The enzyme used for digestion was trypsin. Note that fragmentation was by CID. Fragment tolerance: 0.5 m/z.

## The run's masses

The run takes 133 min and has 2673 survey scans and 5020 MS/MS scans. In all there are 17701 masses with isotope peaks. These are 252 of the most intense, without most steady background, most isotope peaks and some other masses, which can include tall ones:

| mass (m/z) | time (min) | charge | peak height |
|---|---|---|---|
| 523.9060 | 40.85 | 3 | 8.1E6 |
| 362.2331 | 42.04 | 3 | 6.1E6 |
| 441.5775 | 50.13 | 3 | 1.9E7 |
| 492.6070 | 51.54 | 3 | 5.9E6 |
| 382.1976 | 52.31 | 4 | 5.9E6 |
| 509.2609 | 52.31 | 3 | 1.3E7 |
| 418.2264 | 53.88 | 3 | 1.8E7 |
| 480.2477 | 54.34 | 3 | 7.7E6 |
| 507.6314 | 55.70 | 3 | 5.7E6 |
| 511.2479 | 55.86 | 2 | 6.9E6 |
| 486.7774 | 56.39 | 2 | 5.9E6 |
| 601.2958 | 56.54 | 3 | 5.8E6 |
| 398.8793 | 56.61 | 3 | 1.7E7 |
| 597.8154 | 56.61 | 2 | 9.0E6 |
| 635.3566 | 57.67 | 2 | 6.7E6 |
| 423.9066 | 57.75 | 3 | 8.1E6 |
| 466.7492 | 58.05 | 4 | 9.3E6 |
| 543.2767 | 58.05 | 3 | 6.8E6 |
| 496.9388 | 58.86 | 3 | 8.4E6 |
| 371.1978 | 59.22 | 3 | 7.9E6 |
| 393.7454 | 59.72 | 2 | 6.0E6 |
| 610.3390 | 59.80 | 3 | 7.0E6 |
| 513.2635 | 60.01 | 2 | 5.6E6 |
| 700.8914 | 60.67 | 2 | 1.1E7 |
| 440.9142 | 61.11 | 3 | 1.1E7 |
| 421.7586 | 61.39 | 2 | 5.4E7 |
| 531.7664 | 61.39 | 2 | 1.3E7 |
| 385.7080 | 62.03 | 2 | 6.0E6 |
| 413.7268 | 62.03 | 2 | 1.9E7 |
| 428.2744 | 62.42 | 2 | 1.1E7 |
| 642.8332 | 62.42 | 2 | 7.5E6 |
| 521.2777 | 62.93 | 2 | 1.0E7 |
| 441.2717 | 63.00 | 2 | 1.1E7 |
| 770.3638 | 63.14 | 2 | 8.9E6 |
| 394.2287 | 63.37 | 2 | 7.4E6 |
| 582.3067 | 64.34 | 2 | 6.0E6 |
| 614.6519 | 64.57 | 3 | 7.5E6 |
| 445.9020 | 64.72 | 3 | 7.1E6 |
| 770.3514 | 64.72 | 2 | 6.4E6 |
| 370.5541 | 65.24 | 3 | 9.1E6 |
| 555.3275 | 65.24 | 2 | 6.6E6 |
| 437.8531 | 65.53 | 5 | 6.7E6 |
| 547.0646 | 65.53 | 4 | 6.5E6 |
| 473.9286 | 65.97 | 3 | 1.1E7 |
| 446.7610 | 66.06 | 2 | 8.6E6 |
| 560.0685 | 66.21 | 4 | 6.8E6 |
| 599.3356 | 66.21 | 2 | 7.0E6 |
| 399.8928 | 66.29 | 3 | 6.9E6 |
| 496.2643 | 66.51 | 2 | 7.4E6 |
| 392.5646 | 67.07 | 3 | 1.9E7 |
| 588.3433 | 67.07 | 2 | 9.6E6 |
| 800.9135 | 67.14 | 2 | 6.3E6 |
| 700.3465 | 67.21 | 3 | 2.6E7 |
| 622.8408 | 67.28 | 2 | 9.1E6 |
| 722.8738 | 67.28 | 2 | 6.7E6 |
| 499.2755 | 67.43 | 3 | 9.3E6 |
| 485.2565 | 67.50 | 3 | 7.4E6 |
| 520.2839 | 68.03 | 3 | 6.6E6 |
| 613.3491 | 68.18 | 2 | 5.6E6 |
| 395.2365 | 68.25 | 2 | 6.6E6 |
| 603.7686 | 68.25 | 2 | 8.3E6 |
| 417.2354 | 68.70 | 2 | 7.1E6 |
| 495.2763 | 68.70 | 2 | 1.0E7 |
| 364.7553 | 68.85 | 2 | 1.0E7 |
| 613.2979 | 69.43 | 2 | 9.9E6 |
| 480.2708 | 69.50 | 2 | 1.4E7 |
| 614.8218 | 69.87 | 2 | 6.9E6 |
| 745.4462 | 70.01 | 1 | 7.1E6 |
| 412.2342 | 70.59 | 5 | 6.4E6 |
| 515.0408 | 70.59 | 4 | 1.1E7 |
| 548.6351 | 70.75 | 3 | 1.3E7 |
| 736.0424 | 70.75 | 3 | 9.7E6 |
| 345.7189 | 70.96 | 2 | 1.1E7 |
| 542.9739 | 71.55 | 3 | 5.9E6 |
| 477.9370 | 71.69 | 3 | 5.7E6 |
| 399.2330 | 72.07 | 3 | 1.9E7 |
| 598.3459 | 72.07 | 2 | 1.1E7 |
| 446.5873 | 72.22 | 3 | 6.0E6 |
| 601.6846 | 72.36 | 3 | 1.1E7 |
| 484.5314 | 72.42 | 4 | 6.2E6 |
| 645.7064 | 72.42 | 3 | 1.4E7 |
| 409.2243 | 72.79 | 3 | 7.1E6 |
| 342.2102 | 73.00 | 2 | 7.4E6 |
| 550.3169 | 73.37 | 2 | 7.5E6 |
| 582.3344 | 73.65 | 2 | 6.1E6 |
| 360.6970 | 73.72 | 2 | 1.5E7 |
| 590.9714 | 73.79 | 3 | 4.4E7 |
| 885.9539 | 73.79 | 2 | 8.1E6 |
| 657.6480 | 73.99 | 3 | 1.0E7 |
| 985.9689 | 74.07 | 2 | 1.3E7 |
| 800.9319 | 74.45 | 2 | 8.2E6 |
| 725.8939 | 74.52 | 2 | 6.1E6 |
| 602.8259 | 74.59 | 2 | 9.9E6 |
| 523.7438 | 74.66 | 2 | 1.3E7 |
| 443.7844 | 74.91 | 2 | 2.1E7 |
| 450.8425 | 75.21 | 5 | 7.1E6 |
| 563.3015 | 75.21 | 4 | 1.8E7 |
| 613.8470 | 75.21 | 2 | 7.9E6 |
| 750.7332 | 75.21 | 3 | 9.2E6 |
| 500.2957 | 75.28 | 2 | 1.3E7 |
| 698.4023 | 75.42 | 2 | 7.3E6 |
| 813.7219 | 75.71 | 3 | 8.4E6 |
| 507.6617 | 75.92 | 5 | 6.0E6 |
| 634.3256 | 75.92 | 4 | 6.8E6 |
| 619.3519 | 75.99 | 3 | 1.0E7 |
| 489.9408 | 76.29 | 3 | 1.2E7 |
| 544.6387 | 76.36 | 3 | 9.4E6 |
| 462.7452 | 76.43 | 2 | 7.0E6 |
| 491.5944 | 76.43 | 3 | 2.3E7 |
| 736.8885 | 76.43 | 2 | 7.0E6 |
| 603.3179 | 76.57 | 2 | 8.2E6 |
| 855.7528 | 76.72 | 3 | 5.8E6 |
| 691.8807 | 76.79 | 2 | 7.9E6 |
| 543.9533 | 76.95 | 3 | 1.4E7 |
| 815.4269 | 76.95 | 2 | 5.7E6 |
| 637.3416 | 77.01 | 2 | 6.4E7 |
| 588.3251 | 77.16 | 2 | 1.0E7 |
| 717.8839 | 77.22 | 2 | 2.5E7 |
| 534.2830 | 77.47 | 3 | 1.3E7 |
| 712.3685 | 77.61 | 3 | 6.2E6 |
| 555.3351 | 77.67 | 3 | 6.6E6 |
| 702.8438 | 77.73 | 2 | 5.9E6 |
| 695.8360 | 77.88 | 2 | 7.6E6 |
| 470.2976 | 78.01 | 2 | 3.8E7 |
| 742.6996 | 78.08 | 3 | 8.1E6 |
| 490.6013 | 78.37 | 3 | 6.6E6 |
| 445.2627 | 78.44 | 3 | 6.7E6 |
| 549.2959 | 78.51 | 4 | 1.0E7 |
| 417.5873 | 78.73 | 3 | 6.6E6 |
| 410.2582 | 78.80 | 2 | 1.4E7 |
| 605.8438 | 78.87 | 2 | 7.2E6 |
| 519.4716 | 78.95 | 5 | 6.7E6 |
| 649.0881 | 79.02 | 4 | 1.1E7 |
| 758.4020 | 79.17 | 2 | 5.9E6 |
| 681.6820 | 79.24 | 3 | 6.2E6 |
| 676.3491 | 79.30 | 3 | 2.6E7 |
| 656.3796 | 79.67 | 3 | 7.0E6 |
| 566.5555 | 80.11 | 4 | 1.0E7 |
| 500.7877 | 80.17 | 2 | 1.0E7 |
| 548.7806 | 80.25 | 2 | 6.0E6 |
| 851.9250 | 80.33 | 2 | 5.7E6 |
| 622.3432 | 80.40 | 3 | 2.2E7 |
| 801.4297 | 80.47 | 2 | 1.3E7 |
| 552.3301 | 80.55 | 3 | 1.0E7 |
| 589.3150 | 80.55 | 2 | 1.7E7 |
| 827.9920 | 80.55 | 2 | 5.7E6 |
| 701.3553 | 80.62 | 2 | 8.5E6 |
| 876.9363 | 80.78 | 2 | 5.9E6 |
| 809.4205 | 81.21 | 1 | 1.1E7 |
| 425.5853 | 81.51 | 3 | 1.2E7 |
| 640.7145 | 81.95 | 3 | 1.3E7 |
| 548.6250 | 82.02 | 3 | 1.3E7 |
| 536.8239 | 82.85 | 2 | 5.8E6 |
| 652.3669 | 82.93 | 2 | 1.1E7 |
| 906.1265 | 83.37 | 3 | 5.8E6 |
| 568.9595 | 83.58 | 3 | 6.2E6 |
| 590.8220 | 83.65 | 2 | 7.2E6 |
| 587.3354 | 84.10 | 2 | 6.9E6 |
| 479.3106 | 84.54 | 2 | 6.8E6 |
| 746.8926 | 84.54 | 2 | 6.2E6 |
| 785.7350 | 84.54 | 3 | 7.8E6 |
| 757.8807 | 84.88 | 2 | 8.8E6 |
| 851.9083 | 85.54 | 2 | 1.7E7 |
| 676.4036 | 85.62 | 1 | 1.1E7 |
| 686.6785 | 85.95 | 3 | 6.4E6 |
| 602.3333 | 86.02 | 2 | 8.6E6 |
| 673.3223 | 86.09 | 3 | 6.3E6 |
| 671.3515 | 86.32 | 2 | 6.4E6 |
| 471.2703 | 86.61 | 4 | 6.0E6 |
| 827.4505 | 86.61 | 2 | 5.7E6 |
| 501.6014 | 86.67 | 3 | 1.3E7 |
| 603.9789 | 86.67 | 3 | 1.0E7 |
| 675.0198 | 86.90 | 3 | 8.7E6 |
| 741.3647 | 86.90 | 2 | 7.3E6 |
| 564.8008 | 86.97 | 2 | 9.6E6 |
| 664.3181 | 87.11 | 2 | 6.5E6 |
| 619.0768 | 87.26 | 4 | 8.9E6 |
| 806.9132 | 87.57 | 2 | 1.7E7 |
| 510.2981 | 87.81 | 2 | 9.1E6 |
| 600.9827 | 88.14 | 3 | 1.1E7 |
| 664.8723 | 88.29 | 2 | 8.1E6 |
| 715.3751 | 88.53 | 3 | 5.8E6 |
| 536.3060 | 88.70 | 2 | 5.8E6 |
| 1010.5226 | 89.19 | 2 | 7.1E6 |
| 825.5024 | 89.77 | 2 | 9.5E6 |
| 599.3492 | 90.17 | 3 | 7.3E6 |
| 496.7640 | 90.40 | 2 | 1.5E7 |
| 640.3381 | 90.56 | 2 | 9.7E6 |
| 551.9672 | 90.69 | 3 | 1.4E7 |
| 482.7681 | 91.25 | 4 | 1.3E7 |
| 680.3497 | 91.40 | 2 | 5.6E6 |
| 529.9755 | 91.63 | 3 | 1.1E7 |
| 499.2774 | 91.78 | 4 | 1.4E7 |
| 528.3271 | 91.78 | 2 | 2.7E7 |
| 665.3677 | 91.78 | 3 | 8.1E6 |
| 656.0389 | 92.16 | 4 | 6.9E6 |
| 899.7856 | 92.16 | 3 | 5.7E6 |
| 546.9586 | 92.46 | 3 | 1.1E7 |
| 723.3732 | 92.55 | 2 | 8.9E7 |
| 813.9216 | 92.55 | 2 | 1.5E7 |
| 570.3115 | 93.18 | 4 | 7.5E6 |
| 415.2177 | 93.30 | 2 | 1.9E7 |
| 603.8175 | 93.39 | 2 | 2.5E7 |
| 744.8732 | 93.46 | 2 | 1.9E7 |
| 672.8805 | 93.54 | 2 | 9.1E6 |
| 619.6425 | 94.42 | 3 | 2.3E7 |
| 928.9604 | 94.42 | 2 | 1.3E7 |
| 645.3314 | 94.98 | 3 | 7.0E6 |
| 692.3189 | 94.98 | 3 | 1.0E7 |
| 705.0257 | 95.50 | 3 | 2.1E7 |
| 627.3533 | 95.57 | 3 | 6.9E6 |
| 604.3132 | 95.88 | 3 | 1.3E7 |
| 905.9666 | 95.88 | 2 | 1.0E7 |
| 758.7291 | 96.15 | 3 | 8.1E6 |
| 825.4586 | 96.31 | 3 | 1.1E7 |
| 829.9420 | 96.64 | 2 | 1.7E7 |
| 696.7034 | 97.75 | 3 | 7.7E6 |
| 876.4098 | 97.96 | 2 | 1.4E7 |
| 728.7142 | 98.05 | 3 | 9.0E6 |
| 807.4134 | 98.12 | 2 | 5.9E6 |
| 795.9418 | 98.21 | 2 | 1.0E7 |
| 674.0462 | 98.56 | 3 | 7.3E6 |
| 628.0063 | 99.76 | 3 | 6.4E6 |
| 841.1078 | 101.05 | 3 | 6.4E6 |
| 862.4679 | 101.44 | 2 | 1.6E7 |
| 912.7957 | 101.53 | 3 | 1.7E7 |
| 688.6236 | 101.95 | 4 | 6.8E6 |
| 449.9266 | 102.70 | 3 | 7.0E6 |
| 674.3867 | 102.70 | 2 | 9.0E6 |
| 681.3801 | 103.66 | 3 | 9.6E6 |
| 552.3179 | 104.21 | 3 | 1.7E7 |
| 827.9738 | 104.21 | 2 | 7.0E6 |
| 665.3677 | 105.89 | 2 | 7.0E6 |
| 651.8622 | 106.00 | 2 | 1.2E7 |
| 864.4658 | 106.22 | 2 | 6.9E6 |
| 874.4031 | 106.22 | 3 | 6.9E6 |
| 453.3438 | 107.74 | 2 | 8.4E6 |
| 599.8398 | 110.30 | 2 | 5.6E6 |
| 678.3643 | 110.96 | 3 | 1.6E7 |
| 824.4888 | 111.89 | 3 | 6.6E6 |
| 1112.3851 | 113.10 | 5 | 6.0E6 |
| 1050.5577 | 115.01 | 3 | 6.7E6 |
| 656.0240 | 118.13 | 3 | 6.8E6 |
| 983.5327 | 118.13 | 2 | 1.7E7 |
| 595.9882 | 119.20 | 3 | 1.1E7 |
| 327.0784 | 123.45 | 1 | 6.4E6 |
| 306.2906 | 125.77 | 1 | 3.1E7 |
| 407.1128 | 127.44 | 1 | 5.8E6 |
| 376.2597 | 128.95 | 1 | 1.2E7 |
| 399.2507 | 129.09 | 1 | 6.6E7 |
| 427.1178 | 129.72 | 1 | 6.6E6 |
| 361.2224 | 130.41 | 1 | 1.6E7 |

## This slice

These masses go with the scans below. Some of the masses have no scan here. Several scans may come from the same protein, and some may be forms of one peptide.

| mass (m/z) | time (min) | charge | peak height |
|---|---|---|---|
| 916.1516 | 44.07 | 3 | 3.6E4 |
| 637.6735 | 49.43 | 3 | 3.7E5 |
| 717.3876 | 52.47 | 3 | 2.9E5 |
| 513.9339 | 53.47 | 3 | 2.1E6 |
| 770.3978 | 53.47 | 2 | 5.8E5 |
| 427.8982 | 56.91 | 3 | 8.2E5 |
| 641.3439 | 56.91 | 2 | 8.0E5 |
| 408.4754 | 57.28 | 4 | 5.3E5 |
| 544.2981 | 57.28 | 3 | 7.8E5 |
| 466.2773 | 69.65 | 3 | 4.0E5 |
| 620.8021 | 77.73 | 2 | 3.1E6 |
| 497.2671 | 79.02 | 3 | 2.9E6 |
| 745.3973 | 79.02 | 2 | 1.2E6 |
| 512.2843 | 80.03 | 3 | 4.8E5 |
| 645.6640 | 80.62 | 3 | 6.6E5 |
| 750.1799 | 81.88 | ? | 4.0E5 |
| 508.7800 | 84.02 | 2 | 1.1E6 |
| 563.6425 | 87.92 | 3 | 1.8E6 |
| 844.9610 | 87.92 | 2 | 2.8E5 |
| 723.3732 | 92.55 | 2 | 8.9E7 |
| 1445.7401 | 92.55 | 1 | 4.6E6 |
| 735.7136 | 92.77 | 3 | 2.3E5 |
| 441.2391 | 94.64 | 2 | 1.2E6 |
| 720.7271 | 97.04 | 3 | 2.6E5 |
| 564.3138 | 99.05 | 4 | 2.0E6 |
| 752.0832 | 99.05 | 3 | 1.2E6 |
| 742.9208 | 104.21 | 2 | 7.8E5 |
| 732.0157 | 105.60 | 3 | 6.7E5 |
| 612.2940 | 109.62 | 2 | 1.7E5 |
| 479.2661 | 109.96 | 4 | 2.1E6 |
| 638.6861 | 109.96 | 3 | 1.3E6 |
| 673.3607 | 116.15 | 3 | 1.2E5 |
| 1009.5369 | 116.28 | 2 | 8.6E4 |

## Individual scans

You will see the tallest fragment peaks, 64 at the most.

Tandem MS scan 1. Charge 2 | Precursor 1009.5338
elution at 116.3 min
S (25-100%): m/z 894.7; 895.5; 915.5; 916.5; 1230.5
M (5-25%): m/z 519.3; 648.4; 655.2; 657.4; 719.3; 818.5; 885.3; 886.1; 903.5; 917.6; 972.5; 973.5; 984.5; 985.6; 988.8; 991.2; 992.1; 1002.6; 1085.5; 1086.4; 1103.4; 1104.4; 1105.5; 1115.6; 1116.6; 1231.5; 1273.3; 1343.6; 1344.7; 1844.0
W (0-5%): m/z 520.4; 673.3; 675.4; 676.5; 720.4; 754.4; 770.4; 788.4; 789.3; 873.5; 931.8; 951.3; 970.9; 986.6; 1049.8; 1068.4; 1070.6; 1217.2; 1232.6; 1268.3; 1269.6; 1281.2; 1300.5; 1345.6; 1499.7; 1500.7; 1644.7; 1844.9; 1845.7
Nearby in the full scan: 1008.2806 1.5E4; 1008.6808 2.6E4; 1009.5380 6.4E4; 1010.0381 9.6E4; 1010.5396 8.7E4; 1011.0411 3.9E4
Leading candidate: MVPFSILDLSPVAEGSTVR
ID confidence: confident
Assigned peaks:
y9	915.5
y17²⁺	894.7
y9+i	916.5
y12	1230.5
y10-H2O	984.5
b10	1103.4
y5	519.3
b10+i	1104.4
y10-H2O+i	985.6
y13	1343.6
y11	1115.6
b10-H2O	1085.5
y7	719.3
y12+i	1231.5
y10	1002.6
y13+i	1344.7
b8-H2O or y17-H2O²⁺	885.3
y6	648.4
y11+i	1116.6
b6-H2O	657.4
b8	903.5
b10-H2O+i	1086.4
b18	1844.0
y8	818.5
b7	788.4
b6	675.4
b14+i	1500.7
b14	1499.7
y7+i	720.4
y5+i	520.4
b7-H2O	770.4
b7+i	789.3
b18+i	1844.9

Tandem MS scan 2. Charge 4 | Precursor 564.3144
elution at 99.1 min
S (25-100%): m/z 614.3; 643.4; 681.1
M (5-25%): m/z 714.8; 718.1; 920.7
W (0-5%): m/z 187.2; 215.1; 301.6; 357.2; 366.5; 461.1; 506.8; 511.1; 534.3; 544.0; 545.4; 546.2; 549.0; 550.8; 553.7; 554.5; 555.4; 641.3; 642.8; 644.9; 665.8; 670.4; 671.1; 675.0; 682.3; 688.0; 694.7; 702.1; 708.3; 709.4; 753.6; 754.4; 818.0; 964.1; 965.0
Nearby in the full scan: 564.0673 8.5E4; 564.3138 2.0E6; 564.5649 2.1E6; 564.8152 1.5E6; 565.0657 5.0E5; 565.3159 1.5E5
Leading candidate: LTISPNLLDELAKDEGKLER
ID confidence: probable
Assigned peaks:
y18³⁺	681.1
y17³⁺	643.4
y16³⁺	614.3
y16²⁺	920.7
b14-H2O²⁺	753.6
b2	215.1
y17²⁺	964.1
b12²⁺	641.3

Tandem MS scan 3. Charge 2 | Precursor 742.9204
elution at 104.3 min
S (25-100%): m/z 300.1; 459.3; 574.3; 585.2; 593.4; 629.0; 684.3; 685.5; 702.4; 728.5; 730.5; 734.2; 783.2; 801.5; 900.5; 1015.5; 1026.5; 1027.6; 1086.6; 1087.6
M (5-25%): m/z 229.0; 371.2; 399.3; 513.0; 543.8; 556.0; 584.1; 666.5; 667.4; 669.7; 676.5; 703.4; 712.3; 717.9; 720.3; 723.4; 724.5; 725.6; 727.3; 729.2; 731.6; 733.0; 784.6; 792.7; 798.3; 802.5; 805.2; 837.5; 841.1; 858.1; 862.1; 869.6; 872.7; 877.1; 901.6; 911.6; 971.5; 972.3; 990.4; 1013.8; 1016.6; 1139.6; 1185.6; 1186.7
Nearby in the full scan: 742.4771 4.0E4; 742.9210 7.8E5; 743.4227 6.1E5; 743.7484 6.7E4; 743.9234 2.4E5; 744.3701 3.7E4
Leading candidate: DLAVADVVKDLQAK
ID confidence: confident
Assigned peaks:
y10	1086.6
y7	801.5
y9	1015.5
y13²⁺	685.5
y6	702.4
b10	1026.5
y4	459.3
y12²⁺	629.0
y5	574.3
y8	900.5
b7	684.3
y11²⁺	593.4
y10+i	1087.6
b3	300.1
b10+i	1027.6
b6	585.2
y10²⁺	543.8
y7+i	802.5
y8+i	901.6
y9+i	1016.6
b4	399.3
y6+i	703.4
y11	1185.6
b2	229.0
a4	371.2
b11	1139.6
b9	911.6

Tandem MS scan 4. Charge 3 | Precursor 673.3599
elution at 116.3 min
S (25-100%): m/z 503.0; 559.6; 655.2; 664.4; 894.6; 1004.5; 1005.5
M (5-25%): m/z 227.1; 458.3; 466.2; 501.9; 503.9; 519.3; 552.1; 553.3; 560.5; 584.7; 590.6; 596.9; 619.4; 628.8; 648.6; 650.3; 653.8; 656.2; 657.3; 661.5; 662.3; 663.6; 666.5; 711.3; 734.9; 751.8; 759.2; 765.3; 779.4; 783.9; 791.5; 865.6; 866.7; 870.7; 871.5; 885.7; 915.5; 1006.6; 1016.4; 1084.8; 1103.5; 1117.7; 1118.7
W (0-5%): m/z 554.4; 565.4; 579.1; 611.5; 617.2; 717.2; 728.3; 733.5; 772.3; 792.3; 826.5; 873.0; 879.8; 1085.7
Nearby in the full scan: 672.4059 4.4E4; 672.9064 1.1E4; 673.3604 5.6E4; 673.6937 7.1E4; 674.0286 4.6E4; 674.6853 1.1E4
The same neutral mass as scan 1, in a different charge state and at about the same time. The peaks in common include that scan's b10, y5, y6, y9 and y17²⁺.
Leading candidate: MVPFSILDLSPVAEGSTVR
ID confidence: probable
Assigned peaks:
y17²⁺	894.6
y9²⁺	458.3
y13-H2O²⁺	663.6
y9	915.5
b9	1016.4
y5	519.3
y6	648.6
y10²⁺	501.9
b10	1103.5
b17²⁺	873.0

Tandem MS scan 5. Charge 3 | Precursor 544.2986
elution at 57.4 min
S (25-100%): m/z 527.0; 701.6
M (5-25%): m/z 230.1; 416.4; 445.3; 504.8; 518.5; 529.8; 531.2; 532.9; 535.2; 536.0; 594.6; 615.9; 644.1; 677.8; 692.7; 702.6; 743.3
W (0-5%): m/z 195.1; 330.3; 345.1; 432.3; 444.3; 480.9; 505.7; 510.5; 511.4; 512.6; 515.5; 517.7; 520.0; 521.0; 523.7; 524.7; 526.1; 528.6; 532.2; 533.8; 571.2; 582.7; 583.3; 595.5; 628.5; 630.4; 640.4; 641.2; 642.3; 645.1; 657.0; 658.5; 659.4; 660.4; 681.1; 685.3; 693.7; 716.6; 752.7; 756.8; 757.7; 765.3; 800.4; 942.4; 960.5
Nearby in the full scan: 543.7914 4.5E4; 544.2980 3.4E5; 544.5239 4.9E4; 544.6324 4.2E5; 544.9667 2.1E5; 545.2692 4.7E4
Leading candidate: TQDVVKEGDKVWVK
ID confidence: confident
Assigned peaks:
y12²⁺	701.6
y9-H2O²⁺	536.0
y11²⁺	644.1
y7²⁺	416.4
y10²⁺	594.6
b2	230.1
y4	531.2
b3	345.1
y5	659.4
b7	800.4
y8²⁺	480.9
b4	444.3
y3	432.3
y8	960.5

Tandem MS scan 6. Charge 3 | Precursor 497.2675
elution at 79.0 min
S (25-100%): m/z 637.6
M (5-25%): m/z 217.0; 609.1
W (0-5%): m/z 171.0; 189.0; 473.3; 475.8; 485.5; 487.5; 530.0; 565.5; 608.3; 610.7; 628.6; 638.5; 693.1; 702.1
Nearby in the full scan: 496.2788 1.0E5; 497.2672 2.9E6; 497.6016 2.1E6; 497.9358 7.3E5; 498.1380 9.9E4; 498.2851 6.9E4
Leading candidate: SEGSAILDAIRTEK
ID confidence: confident
Assigned peaks:
y12²⁺	637.6
b2	217.0
y11²⁺	609.1
y10²⁺	565.5
y13-H2O²⁺	693.1
y9²⁺	530.0

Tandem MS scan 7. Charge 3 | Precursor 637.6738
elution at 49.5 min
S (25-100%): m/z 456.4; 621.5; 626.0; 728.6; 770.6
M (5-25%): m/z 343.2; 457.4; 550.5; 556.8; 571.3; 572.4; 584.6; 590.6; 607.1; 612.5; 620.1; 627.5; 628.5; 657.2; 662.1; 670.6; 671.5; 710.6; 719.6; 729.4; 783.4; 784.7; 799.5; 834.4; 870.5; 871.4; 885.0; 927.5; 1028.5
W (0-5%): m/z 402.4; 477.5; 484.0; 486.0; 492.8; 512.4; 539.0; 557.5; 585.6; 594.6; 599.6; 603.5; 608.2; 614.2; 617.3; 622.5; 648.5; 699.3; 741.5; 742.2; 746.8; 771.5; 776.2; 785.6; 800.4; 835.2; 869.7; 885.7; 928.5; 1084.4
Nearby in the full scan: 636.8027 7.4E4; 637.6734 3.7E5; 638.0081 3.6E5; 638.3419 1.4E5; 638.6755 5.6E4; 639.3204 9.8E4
Leading candidate: AATKGRNPSTGAEVDIPAR
ID confidence: confident
Assigned peaks:
b15²⁺	728.6
y4	456.4
y15²⁺	770.6
b13²⁺	621.5
y5	571.3
b15-H2O²⁺	719.6
y6 or b14²⁺	670.6
y17³⁺	590.6
y4+i	457.4
y7	799.5
b13-H2O²⁺	612.5
b12²⁺ or y16³⁺	556.8
y9	927.5
y3	343.2
y5+i	572.4
y8	870.5
y10	1028.5
y17²⁺	885.0
b7	699.3
y7+i	800.4
y9+i	928.5
b10²⁺	492.8

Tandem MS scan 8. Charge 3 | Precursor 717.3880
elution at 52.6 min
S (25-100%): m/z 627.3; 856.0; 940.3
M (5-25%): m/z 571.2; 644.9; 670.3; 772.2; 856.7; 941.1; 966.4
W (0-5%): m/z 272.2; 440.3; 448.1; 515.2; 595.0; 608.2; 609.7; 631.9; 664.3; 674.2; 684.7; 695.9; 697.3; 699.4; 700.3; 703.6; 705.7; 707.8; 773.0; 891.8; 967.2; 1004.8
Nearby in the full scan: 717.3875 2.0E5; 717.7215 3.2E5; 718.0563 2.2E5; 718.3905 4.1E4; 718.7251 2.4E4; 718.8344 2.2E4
Leading candidate: AAEPAPAPVQARPQQPTPAPR
ID confidence: confident
Assigned peaks:
y18³⁺	627.3
y18²⁺ or b19²⁺	940.3
b17²⁺ or y16²⁺	856.0
y16³⁺ or b12-H2O²⁺	571.2
y14²⁺	772.2
y19³⁺	670.3
y12²⁺	674.2
y17²⁺	891.8
y17³⁺	595.0

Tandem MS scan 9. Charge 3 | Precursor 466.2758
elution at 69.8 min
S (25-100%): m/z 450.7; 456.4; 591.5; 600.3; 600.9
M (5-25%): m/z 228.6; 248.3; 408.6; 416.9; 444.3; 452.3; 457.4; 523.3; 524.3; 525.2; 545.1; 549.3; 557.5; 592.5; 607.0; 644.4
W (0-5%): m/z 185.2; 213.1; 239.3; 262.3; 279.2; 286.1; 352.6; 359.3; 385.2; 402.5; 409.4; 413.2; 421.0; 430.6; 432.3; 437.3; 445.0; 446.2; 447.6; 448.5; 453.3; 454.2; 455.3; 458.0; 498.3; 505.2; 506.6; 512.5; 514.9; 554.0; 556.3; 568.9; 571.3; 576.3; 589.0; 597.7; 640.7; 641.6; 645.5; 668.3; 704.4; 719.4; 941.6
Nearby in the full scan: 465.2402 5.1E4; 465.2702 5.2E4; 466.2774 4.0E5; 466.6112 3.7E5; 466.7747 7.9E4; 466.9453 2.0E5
Leading candidate: SPVTLKDVTPIAR
ID confidence: probable
Assigned peaks:
y8²⁺	450.7
y4	456.4
y5	557.5
y4+i	457.4
y11²⁺	607.0
b2	185.2
y3	359.3
b9	941.6
b8²⁺	421.0
b4	385.2

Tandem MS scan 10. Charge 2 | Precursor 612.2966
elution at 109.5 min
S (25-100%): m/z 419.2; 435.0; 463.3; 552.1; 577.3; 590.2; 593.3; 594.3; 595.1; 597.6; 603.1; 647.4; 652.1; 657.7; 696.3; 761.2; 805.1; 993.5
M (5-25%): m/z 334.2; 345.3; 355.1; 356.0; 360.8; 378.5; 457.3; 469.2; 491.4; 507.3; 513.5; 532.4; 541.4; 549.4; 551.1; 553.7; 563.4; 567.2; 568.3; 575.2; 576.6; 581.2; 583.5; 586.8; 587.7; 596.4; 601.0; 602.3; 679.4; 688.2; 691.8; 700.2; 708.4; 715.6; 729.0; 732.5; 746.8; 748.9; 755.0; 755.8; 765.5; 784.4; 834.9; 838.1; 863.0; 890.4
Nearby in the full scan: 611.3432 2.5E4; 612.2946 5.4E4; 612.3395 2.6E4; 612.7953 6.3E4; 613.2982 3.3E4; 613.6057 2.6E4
Leading candidate: GYIENPMGMLV
ID confidence: probable
Assigned peaks:
y6	647.4
y7	761.2
prec-H2O²⁺	603.1
b5	577.3
b4	463.3
y4	419.2
b9	993.5
b3	334.2
y8	890.4

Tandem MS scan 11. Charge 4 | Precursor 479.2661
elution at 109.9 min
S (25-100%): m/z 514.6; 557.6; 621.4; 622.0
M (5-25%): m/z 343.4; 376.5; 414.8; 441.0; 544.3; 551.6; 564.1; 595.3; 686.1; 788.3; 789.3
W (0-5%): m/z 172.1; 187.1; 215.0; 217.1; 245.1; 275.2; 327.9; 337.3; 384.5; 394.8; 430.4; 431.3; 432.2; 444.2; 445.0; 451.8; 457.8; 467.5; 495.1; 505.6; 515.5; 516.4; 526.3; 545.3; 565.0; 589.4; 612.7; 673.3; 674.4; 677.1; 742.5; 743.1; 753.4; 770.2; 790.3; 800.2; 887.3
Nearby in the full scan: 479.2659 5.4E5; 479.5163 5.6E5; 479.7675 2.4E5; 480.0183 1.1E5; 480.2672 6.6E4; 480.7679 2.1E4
Leading candidate: MIADLEDVFILLHEKK
ID confidence: confident
Assigned peaks:
y8²⁺	514.6
y10²⁺	621.4
y14³⁺	557.6
b7	788.3
y7²⁺	441.0
y9²⁺	564.1
y15³⁺	595.3
b5	544.3
y10³⁺	414.8
b7+i	789.3
b6	673.3
b4	431.3
a2	217.1
y12²⁺	742.5
b8²⁺	444.2
b2	245.1
b5+i	545.3
b8	887.3
b4+i	432.2
b6+i	674.4

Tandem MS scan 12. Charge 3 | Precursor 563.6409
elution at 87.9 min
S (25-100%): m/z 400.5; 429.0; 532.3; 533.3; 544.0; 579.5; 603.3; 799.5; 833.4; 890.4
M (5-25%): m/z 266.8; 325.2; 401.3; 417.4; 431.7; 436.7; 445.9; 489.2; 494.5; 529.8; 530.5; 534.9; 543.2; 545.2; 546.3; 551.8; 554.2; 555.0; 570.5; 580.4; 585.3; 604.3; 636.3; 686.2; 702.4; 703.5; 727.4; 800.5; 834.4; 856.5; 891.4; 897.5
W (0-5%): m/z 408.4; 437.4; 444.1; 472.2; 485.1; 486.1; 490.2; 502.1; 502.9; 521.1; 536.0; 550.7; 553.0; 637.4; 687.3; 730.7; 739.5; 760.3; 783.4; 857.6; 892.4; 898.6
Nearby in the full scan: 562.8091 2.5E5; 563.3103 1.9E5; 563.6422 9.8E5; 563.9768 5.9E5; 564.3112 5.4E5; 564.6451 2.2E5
Leading candidate: VAREETFGPVAPLFR
ID confidence: confident
Assigned peaks:
y4	532.3
y7²⁺	400.5
b8	890.4
b10²⁺	544.0
y8²⁺	429.0
y5	603.3
b7	833.4
y4+i	533.3
b11²⁺	579.5
y7	799.5
b8+i	891.4
b10-H2O²⁺	534.9
y5+i	604.3
b8²⁺	445.9
b7+i	834.4
b11-H2O²⁺	570.5
y7+i	800.5
b8-H2O²⁺	436.7
y6	702.4
b9²⁺	494.5
y4²⁺	266.8
y8	856.5
b5	585.3
y6+i	703.5
b6	686.2
y8+i	857.6

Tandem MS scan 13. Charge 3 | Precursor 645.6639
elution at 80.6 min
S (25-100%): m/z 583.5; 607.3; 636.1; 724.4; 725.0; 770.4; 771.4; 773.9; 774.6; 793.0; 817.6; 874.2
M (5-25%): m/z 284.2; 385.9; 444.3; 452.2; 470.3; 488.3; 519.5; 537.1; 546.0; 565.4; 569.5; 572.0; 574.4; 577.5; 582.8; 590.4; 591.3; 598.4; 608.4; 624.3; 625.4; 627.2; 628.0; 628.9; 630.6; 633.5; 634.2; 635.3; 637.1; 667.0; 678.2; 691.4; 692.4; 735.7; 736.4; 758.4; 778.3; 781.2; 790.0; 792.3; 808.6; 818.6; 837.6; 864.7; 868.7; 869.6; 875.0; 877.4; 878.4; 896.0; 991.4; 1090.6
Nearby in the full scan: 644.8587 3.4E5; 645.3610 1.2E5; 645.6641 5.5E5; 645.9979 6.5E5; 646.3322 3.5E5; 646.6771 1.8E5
Leading candidate: STLSVN[Deamidated]GKDYVYYSLPK
ID confidence: probable
Assigned peaks:
y15²⁺	874.2
y14²⁺	817.6
y6	770.4
y12²⁺	724.4
b11²⁺	583.5
y13²⁺	773.9
y5	607.3
y6+i	771.4
y9²⁺ or b11-H2O²⁺	574.4
y11²⁺	667.0
y5-NH3	590.4
b9²⁺	452.2
y5+i	608.4
y6²⁺ or b8-H2O²⁺	385.9
b5-H2O	470.3
b15-H2O²⁺	837.6
y4	444.3
y7	869.6
b14²⁺	790.0
y14-H2O²⁺	808.6
b5	488.3
b3-H2O	284.2
y5-NH3+i	591.3

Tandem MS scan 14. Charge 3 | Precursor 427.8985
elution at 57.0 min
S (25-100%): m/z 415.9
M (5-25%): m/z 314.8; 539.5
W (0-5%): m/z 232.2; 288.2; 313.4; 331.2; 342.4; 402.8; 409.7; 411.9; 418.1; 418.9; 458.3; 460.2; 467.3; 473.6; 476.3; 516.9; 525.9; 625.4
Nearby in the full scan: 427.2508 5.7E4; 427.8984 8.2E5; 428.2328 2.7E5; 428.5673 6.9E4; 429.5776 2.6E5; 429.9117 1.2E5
Leading candidate: KISFTGSTEVGR
ID confidence: probable
Protein: a variant or close relative of Aldehyde dehydrogenase 1 (KIW84_070386, A0A9D4VG67)
Assigned peaks:
y3	331.2
y4	460.2
b8-H2O²⁺	402.8

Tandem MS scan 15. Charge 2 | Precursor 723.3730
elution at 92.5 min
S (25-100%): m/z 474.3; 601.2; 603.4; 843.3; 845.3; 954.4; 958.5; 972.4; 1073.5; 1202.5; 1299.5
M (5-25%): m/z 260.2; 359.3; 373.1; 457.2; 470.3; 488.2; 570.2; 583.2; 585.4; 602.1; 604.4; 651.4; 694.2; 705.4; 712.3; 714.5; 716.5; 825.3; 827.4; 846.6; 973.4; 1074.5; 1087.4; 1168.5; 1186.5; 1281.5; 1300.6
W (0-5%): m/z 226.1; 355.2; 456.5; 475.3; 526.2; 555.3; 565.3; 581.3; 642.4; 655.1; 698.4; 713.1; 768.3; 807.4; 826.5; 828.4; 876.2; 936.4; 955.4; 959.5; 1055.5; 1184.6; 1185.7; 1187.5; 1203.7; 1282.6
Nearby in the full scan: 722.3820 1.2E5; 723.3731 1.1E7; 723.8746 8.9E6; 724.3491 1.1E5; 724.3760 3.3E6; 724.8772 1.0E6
Leading candidate: GSVEDLELEDVLK
ID confidence: confident
Assigned peaks:
y4	474.3
y7	845.3
y5	603.4
b9	972.4
y9	1073.5
b12	1299.5
y8	958.5
b8	843.3
y10	1202.5
b6	601.2
b9-H2O	954.4
b11	1186.5
y11²⁺	651.4
b6-H2O	583.2
b8-H2O	825.3
b12-H2O	1281.5
y6	716.5
y7-H2O	827.4
y2	260.2
b11-H2O	1168.5
b7-H2O	712.3
b10	1087.4
b12+i	1300.6
b9+i	973.4
y3	359.3
b5	488.2
prec-H2O²⁺	714.5
b4	373.1
y9+i	1074.5
y5+i	604.4
y4-NH3	457.2
b6+i	602.1
b11+i	1187.5
y4+i	475.3
y10+i	1203.7
b3-H2O	226.1
b4-H2O	355.2
y8+i	959.5
y9-H2O	1055.5
b9-H2O+i	955.4
y6-H2O	698.4
y10-H2O	1184.6
b8-H2O+i	826.5
b7-H2O+i	713.1
y10-H2O+i	1185.7
b12-H2O+i	1282.6

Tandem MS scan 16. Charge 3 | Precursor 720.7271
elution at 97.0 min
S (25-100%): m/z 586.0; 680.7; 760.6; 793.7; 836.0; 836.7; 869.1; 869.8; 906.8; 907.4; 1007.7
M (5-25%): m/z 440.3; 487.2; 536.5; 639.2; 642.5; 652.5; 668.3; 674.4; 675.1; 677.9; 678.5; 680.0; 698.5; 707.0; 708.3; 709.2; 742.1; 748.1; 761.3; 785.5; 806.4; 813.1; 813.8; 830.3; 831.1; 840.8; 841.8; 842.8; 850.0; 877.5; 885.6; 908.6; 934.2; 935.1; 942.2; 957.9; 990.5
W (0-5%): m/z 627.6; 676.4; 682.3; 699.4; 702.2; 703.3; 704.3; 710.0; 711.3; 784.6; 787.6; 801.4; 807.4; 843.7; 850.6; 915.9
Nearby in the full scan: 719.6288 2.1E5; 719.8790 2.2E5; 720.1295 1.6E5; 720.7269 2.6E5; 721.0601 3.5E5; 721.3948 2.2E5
Leading candidate: HQHQLLISNVLAQSEALMK
ID confidence: confident
Assigned peaks:
b18²⁺	1007.7
b10²⁺	586.0
b17²⁺	942.2
b11²⁺	642.5
b12²⁺	677.9
b16²⁺	885.6
y9	990.5
y18³⁺	675.1
y8	877.5
b13²⁺	742.1
y7	806.4
b14²⁺	785.5
b15²⁺	850.0
y7+i	807.4

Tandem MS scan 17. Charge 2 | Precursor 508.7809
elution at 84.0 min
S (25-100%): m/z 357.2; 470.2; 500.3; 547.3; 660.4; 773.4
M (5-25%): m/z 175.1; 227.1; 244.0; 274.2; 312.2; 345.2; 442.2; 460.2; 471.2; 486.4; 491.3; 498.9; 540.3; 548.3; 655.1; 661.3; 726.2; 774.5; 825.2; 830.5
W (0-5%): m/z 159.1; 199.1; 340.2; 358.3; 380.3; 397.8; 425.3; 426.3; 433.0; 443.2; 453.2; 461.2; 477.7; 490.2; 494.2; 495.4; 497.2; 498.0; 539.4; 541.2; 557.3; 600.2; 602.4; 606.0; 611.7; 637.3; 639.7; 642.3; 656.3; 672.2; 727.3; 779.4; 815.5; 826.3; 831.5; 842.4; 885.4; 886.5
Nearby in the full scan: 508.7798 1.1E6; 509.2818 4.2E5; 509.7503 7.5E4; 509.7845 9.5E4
Leading candidate: WGLISDAVR
ID confidence: confident
Assigned peaks:
y5	547.3
y6	660.4
b3	357.2
y7	773.4
b4	470.2
y4	460.2
b2	244.0
y1	175.1
y4-H2O or a4	442.2
y2	274.2
y3	345.2
y8	830.5
y6+i	661.3
y5+i	548.3
b2-NH3	227.1
b4+i	471.2
y7+i	774.5
b3+i	358.3
b5	557.3
b6	672.2
b8	842.4
b5-H2O	539.4
y4+i	461.2
y8+i	831.5
y6-H2O	642.3

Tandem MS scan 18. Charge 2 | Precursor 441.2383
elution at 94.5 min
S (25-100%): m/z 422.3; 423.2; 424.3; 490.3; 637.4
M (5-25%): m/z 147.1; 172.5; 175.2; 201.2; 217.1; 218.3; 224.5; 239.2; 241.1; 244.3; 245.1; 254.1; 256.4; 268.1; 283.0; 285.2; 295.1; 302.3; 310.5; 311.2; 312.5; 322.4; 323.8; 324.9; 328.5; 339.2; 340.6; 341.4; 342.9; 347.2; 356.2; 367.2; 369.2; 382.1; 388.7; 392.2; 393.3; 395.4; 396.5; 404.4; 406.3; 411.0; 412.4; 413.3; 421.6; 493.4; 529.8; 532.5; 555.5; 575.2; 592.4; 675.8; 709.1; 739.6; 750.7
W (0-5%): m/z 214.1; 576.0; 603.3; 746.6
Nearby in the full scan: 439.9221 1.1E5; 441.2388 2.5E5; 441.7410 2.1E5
Leading candidate: MLFPFAR
ID confidence: likely
Assigned peaks:
y5	637.4
y4	490.3
a2	217.1
b3	392.2
y1	175.2

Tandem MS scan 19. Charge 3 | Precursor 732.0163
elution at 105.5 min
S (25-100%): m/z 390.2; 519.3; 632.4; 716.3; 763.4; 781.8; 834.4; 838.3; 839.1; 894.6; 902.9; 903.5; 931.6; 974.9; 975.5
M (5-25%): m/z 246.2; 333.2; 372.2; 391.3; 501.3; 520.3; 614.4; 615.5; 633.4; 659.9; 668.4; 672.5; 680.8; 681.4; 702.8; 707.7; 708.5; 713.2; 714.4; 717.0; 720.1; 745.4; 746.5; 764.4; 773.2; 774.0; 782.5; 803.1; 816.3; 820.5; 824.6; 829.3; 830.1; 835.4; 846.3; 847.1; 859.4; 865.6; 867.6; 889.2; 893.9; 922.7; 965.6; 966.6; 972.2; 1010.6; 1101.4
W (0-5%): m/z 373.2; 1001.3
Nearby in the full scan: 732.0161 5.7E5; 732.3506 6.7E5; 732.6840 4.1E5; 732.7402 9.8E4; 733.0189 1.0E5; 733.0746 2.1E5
Leading candidate: MKDLNAADIEGAMAMIEGSAR
ID confidence: confident
Assigned peaks:
b17²⁺	902.9
y4	390.2
y5	519.3
y6	632.4
y7	763.4
b18²⁺	931.6
b16²⁺	838.3
b14²⁺	716.3
b15²⁺	781.8
y8	834.4
b19²⁺	974.9
y4-H2O	372.2
y3	333.2
b13²⁺	680.8
y7+i	764.4
y5-H2O	501.3
b20²⁺	1010.6
y9	965.6
y6-H2O	614.4
y6+i	633.4
y2	246.2
y8+i	835.4
y4+i	391.3
y5+i	520.3
y7-H2O	745.4
b8	859.4
y13²⁺	668.4
b10	1101.4

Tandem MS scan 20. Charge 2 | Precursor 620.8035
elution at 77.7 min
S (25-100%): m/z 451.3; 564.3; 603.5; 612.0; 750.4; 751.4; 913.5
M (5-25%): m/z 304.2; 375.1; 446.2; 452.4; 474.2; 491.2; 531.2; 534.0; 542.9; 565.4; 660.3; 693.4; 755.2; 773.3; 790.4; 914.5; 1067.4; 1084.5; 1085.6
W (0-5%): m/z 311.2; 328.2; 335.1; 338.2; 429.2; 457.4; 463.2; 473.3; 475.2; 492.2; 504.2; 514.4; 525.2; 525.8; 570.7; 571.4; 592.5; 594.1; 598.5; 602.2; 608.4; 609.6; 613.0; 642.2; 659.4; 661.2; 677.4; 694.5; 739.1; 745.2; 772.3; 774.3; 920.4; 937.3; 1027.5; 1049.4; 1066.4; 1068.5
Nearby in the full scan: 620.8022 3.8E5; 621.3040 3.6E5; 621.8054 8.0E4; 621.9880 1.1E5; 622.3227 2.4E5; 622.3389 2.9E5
Leading candidate: GVGNYGEIFER
ID confidence: confident
Assigned peaks:
y6	750.4
prec-H2O²⁺	612.0
y3	451.3
y4	564.3
y7	913.5
y6+i	751.4
y9	1084.5
y9²⁺	542.9
b5-NH3	474.2
b5	491.2
b8-NH3	773.3
b7-NH3	660.3
y5	693.4
y2	304.2
y9+i	1085.6
y7+i	914.5
y4+i	565.4
b6-NH3	531.2
b8	790.4
y3+i	452.4
b8-NH3+i	774.3
b7-H2O	659.4
b8-H2O	772.3
y8	1027.5
b4	328.2
b10-NH3	1049.4
b5-NH3+i	475.2
b9-NH3	920.4
b5-H2O	473.3
b5+i	492.2
y5+i	694.5
a5	463.2
b7-NH3+i	661.2
b7	677.4
b4-NH3	311.2

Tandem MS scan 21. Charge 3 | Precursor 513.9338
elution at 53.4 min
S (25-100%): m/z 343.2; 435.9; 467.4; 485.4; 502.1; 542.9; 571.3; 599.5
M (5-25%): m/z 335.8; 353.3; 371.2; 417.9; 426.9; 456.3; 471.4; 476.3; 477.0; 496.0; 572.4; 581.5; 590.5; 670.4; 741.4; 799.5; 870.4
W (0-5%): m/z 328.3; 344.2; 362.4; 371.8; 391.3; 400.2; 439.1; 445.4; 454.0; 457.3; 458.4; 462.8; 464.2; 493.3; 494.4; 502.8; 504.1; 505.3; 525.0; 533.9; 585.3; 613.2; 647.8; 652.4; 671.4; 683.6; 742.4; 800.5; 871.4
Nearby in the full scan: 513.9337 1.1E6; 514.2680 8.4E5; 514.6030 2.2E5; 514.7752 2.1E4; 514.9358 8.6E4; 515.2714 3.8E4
Relative to scan 7, this peptide measures about 371.22 Da lighter. Recurring here: that scan's y3, y4, y5 and y7. Shifted by that mass, divided by the ion's charge: scan 7's b15²⁺ to 542.9 (b11²⁺ here).
Leading candidate: GRNPSTGAEVDIPAR
ID confidence: confident
Assigned peaks:
b10²⁺	485.4
y5	571.3
b12²⁺	599.5
y3	343.2
b11²⁺	542.9
b9²⁺ or y8²⁺	435.9
y6 or b7	670.4
y4	456.3
b10-H2O²⁺	476.3
b12-H2O²⁺	590.5
y5+i	572.4
b9-H2O²⁺ or y8-H2O²⁺	426.9
b9	870.4
b7²⁺ or y6²⁺	335.8
y7	799.5
b8²⁺	371.2
b8	741.4
b9+i	871.4
b6	613.2
y4+i	457.3
a6	585.3
y7²⁺	400.2
b8+i	742.4
y7+i	800.5

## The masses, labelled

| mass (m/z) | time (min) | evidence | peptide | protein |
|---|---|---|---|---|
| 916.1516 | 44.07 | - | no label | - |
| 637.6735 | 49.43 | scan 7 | AATKGRNPSTGAEVDIPAR | - |
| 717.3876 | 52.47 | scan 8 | AAEPAPAPVQARPQQPTPAPR | - |
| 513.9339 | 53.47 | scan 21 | GRNPSTGAEVDIPAR | - |
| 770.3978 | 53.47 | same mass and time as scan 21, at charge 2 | GRNPSTGAEVDIPAR | - |
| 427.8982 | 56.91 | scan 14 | KISFTGSTEVGR | a variant or close relative of Aldehyde dehydrogenase 1 (A0A9D4VG67) |
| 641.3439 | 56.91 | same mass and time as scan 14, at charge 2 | KISFTGSTEVGR | a variant or close relative of Aldehyde dehydrogenase 1 (A0A9D4VG67) |
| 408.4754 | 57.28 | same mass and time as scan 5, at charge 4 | TQDVVKEGDKVWVK | - |
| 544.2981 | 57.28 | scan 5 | TQDVVKEGDKVWVK | - |
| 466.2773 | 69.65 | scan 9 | SPVTLKDVTPIAR | - |
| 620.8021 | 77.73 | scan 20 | GVGNYGEIFER | - |
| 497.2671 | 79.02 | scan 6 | SEGSAILDAIRTEK | - |
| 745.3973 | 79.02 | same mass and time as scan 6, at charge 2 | SEGSAILDAIRTEK | - |
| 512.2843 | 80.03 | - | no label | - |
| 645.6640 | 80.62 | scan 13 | STLSVN[Deamidated]GKDYVYYSLPK | - |
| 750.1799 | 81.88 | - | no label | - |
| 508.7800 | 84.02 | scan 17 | WGLISDAVR | - |
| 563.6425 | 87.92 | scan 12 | VAREETFGPVAPLFR | - |
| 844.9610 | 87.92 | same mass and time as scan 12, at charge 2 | VAREETFGPVAPLFR | - |
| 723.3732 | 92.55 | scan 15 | GSVEDLELEDVLK | - |
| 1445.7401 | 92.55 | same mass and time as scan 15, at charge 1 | GSVEDLELEDVLK | - |
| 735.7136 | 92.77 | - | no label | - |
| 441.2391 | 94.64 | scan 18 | MLFPFAR (uncertain) | - |
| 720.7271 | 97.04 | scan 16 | HQHQLLISNVLAQSEALMK | - |
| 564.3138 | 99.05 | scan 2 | LTISPNLLDELAKDEGKLER | - |
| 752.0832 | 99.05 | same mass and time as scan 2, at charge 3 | LTISPNLLDELAKDEGKLER | - |
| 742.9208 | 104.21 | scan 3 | DLAVADVVKDLQAK | - |
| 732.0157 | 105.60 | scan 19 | MKDLNAADIEGAMAMIEGSAR | - |
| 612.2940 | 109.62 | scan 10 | GYIENPMGMLV | - |
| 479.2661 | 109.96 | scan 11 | MIADLEDVFILLHEKK | - |
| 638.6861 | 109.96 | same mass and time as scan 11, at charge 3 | MIADLEDVFILLHEKK | - |
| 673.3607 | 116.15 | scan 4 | MVPFSILDLSPVAEGSTVR | - |
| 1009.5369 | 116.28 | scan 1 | MVPFSILDLSPVAEGSTVR | - |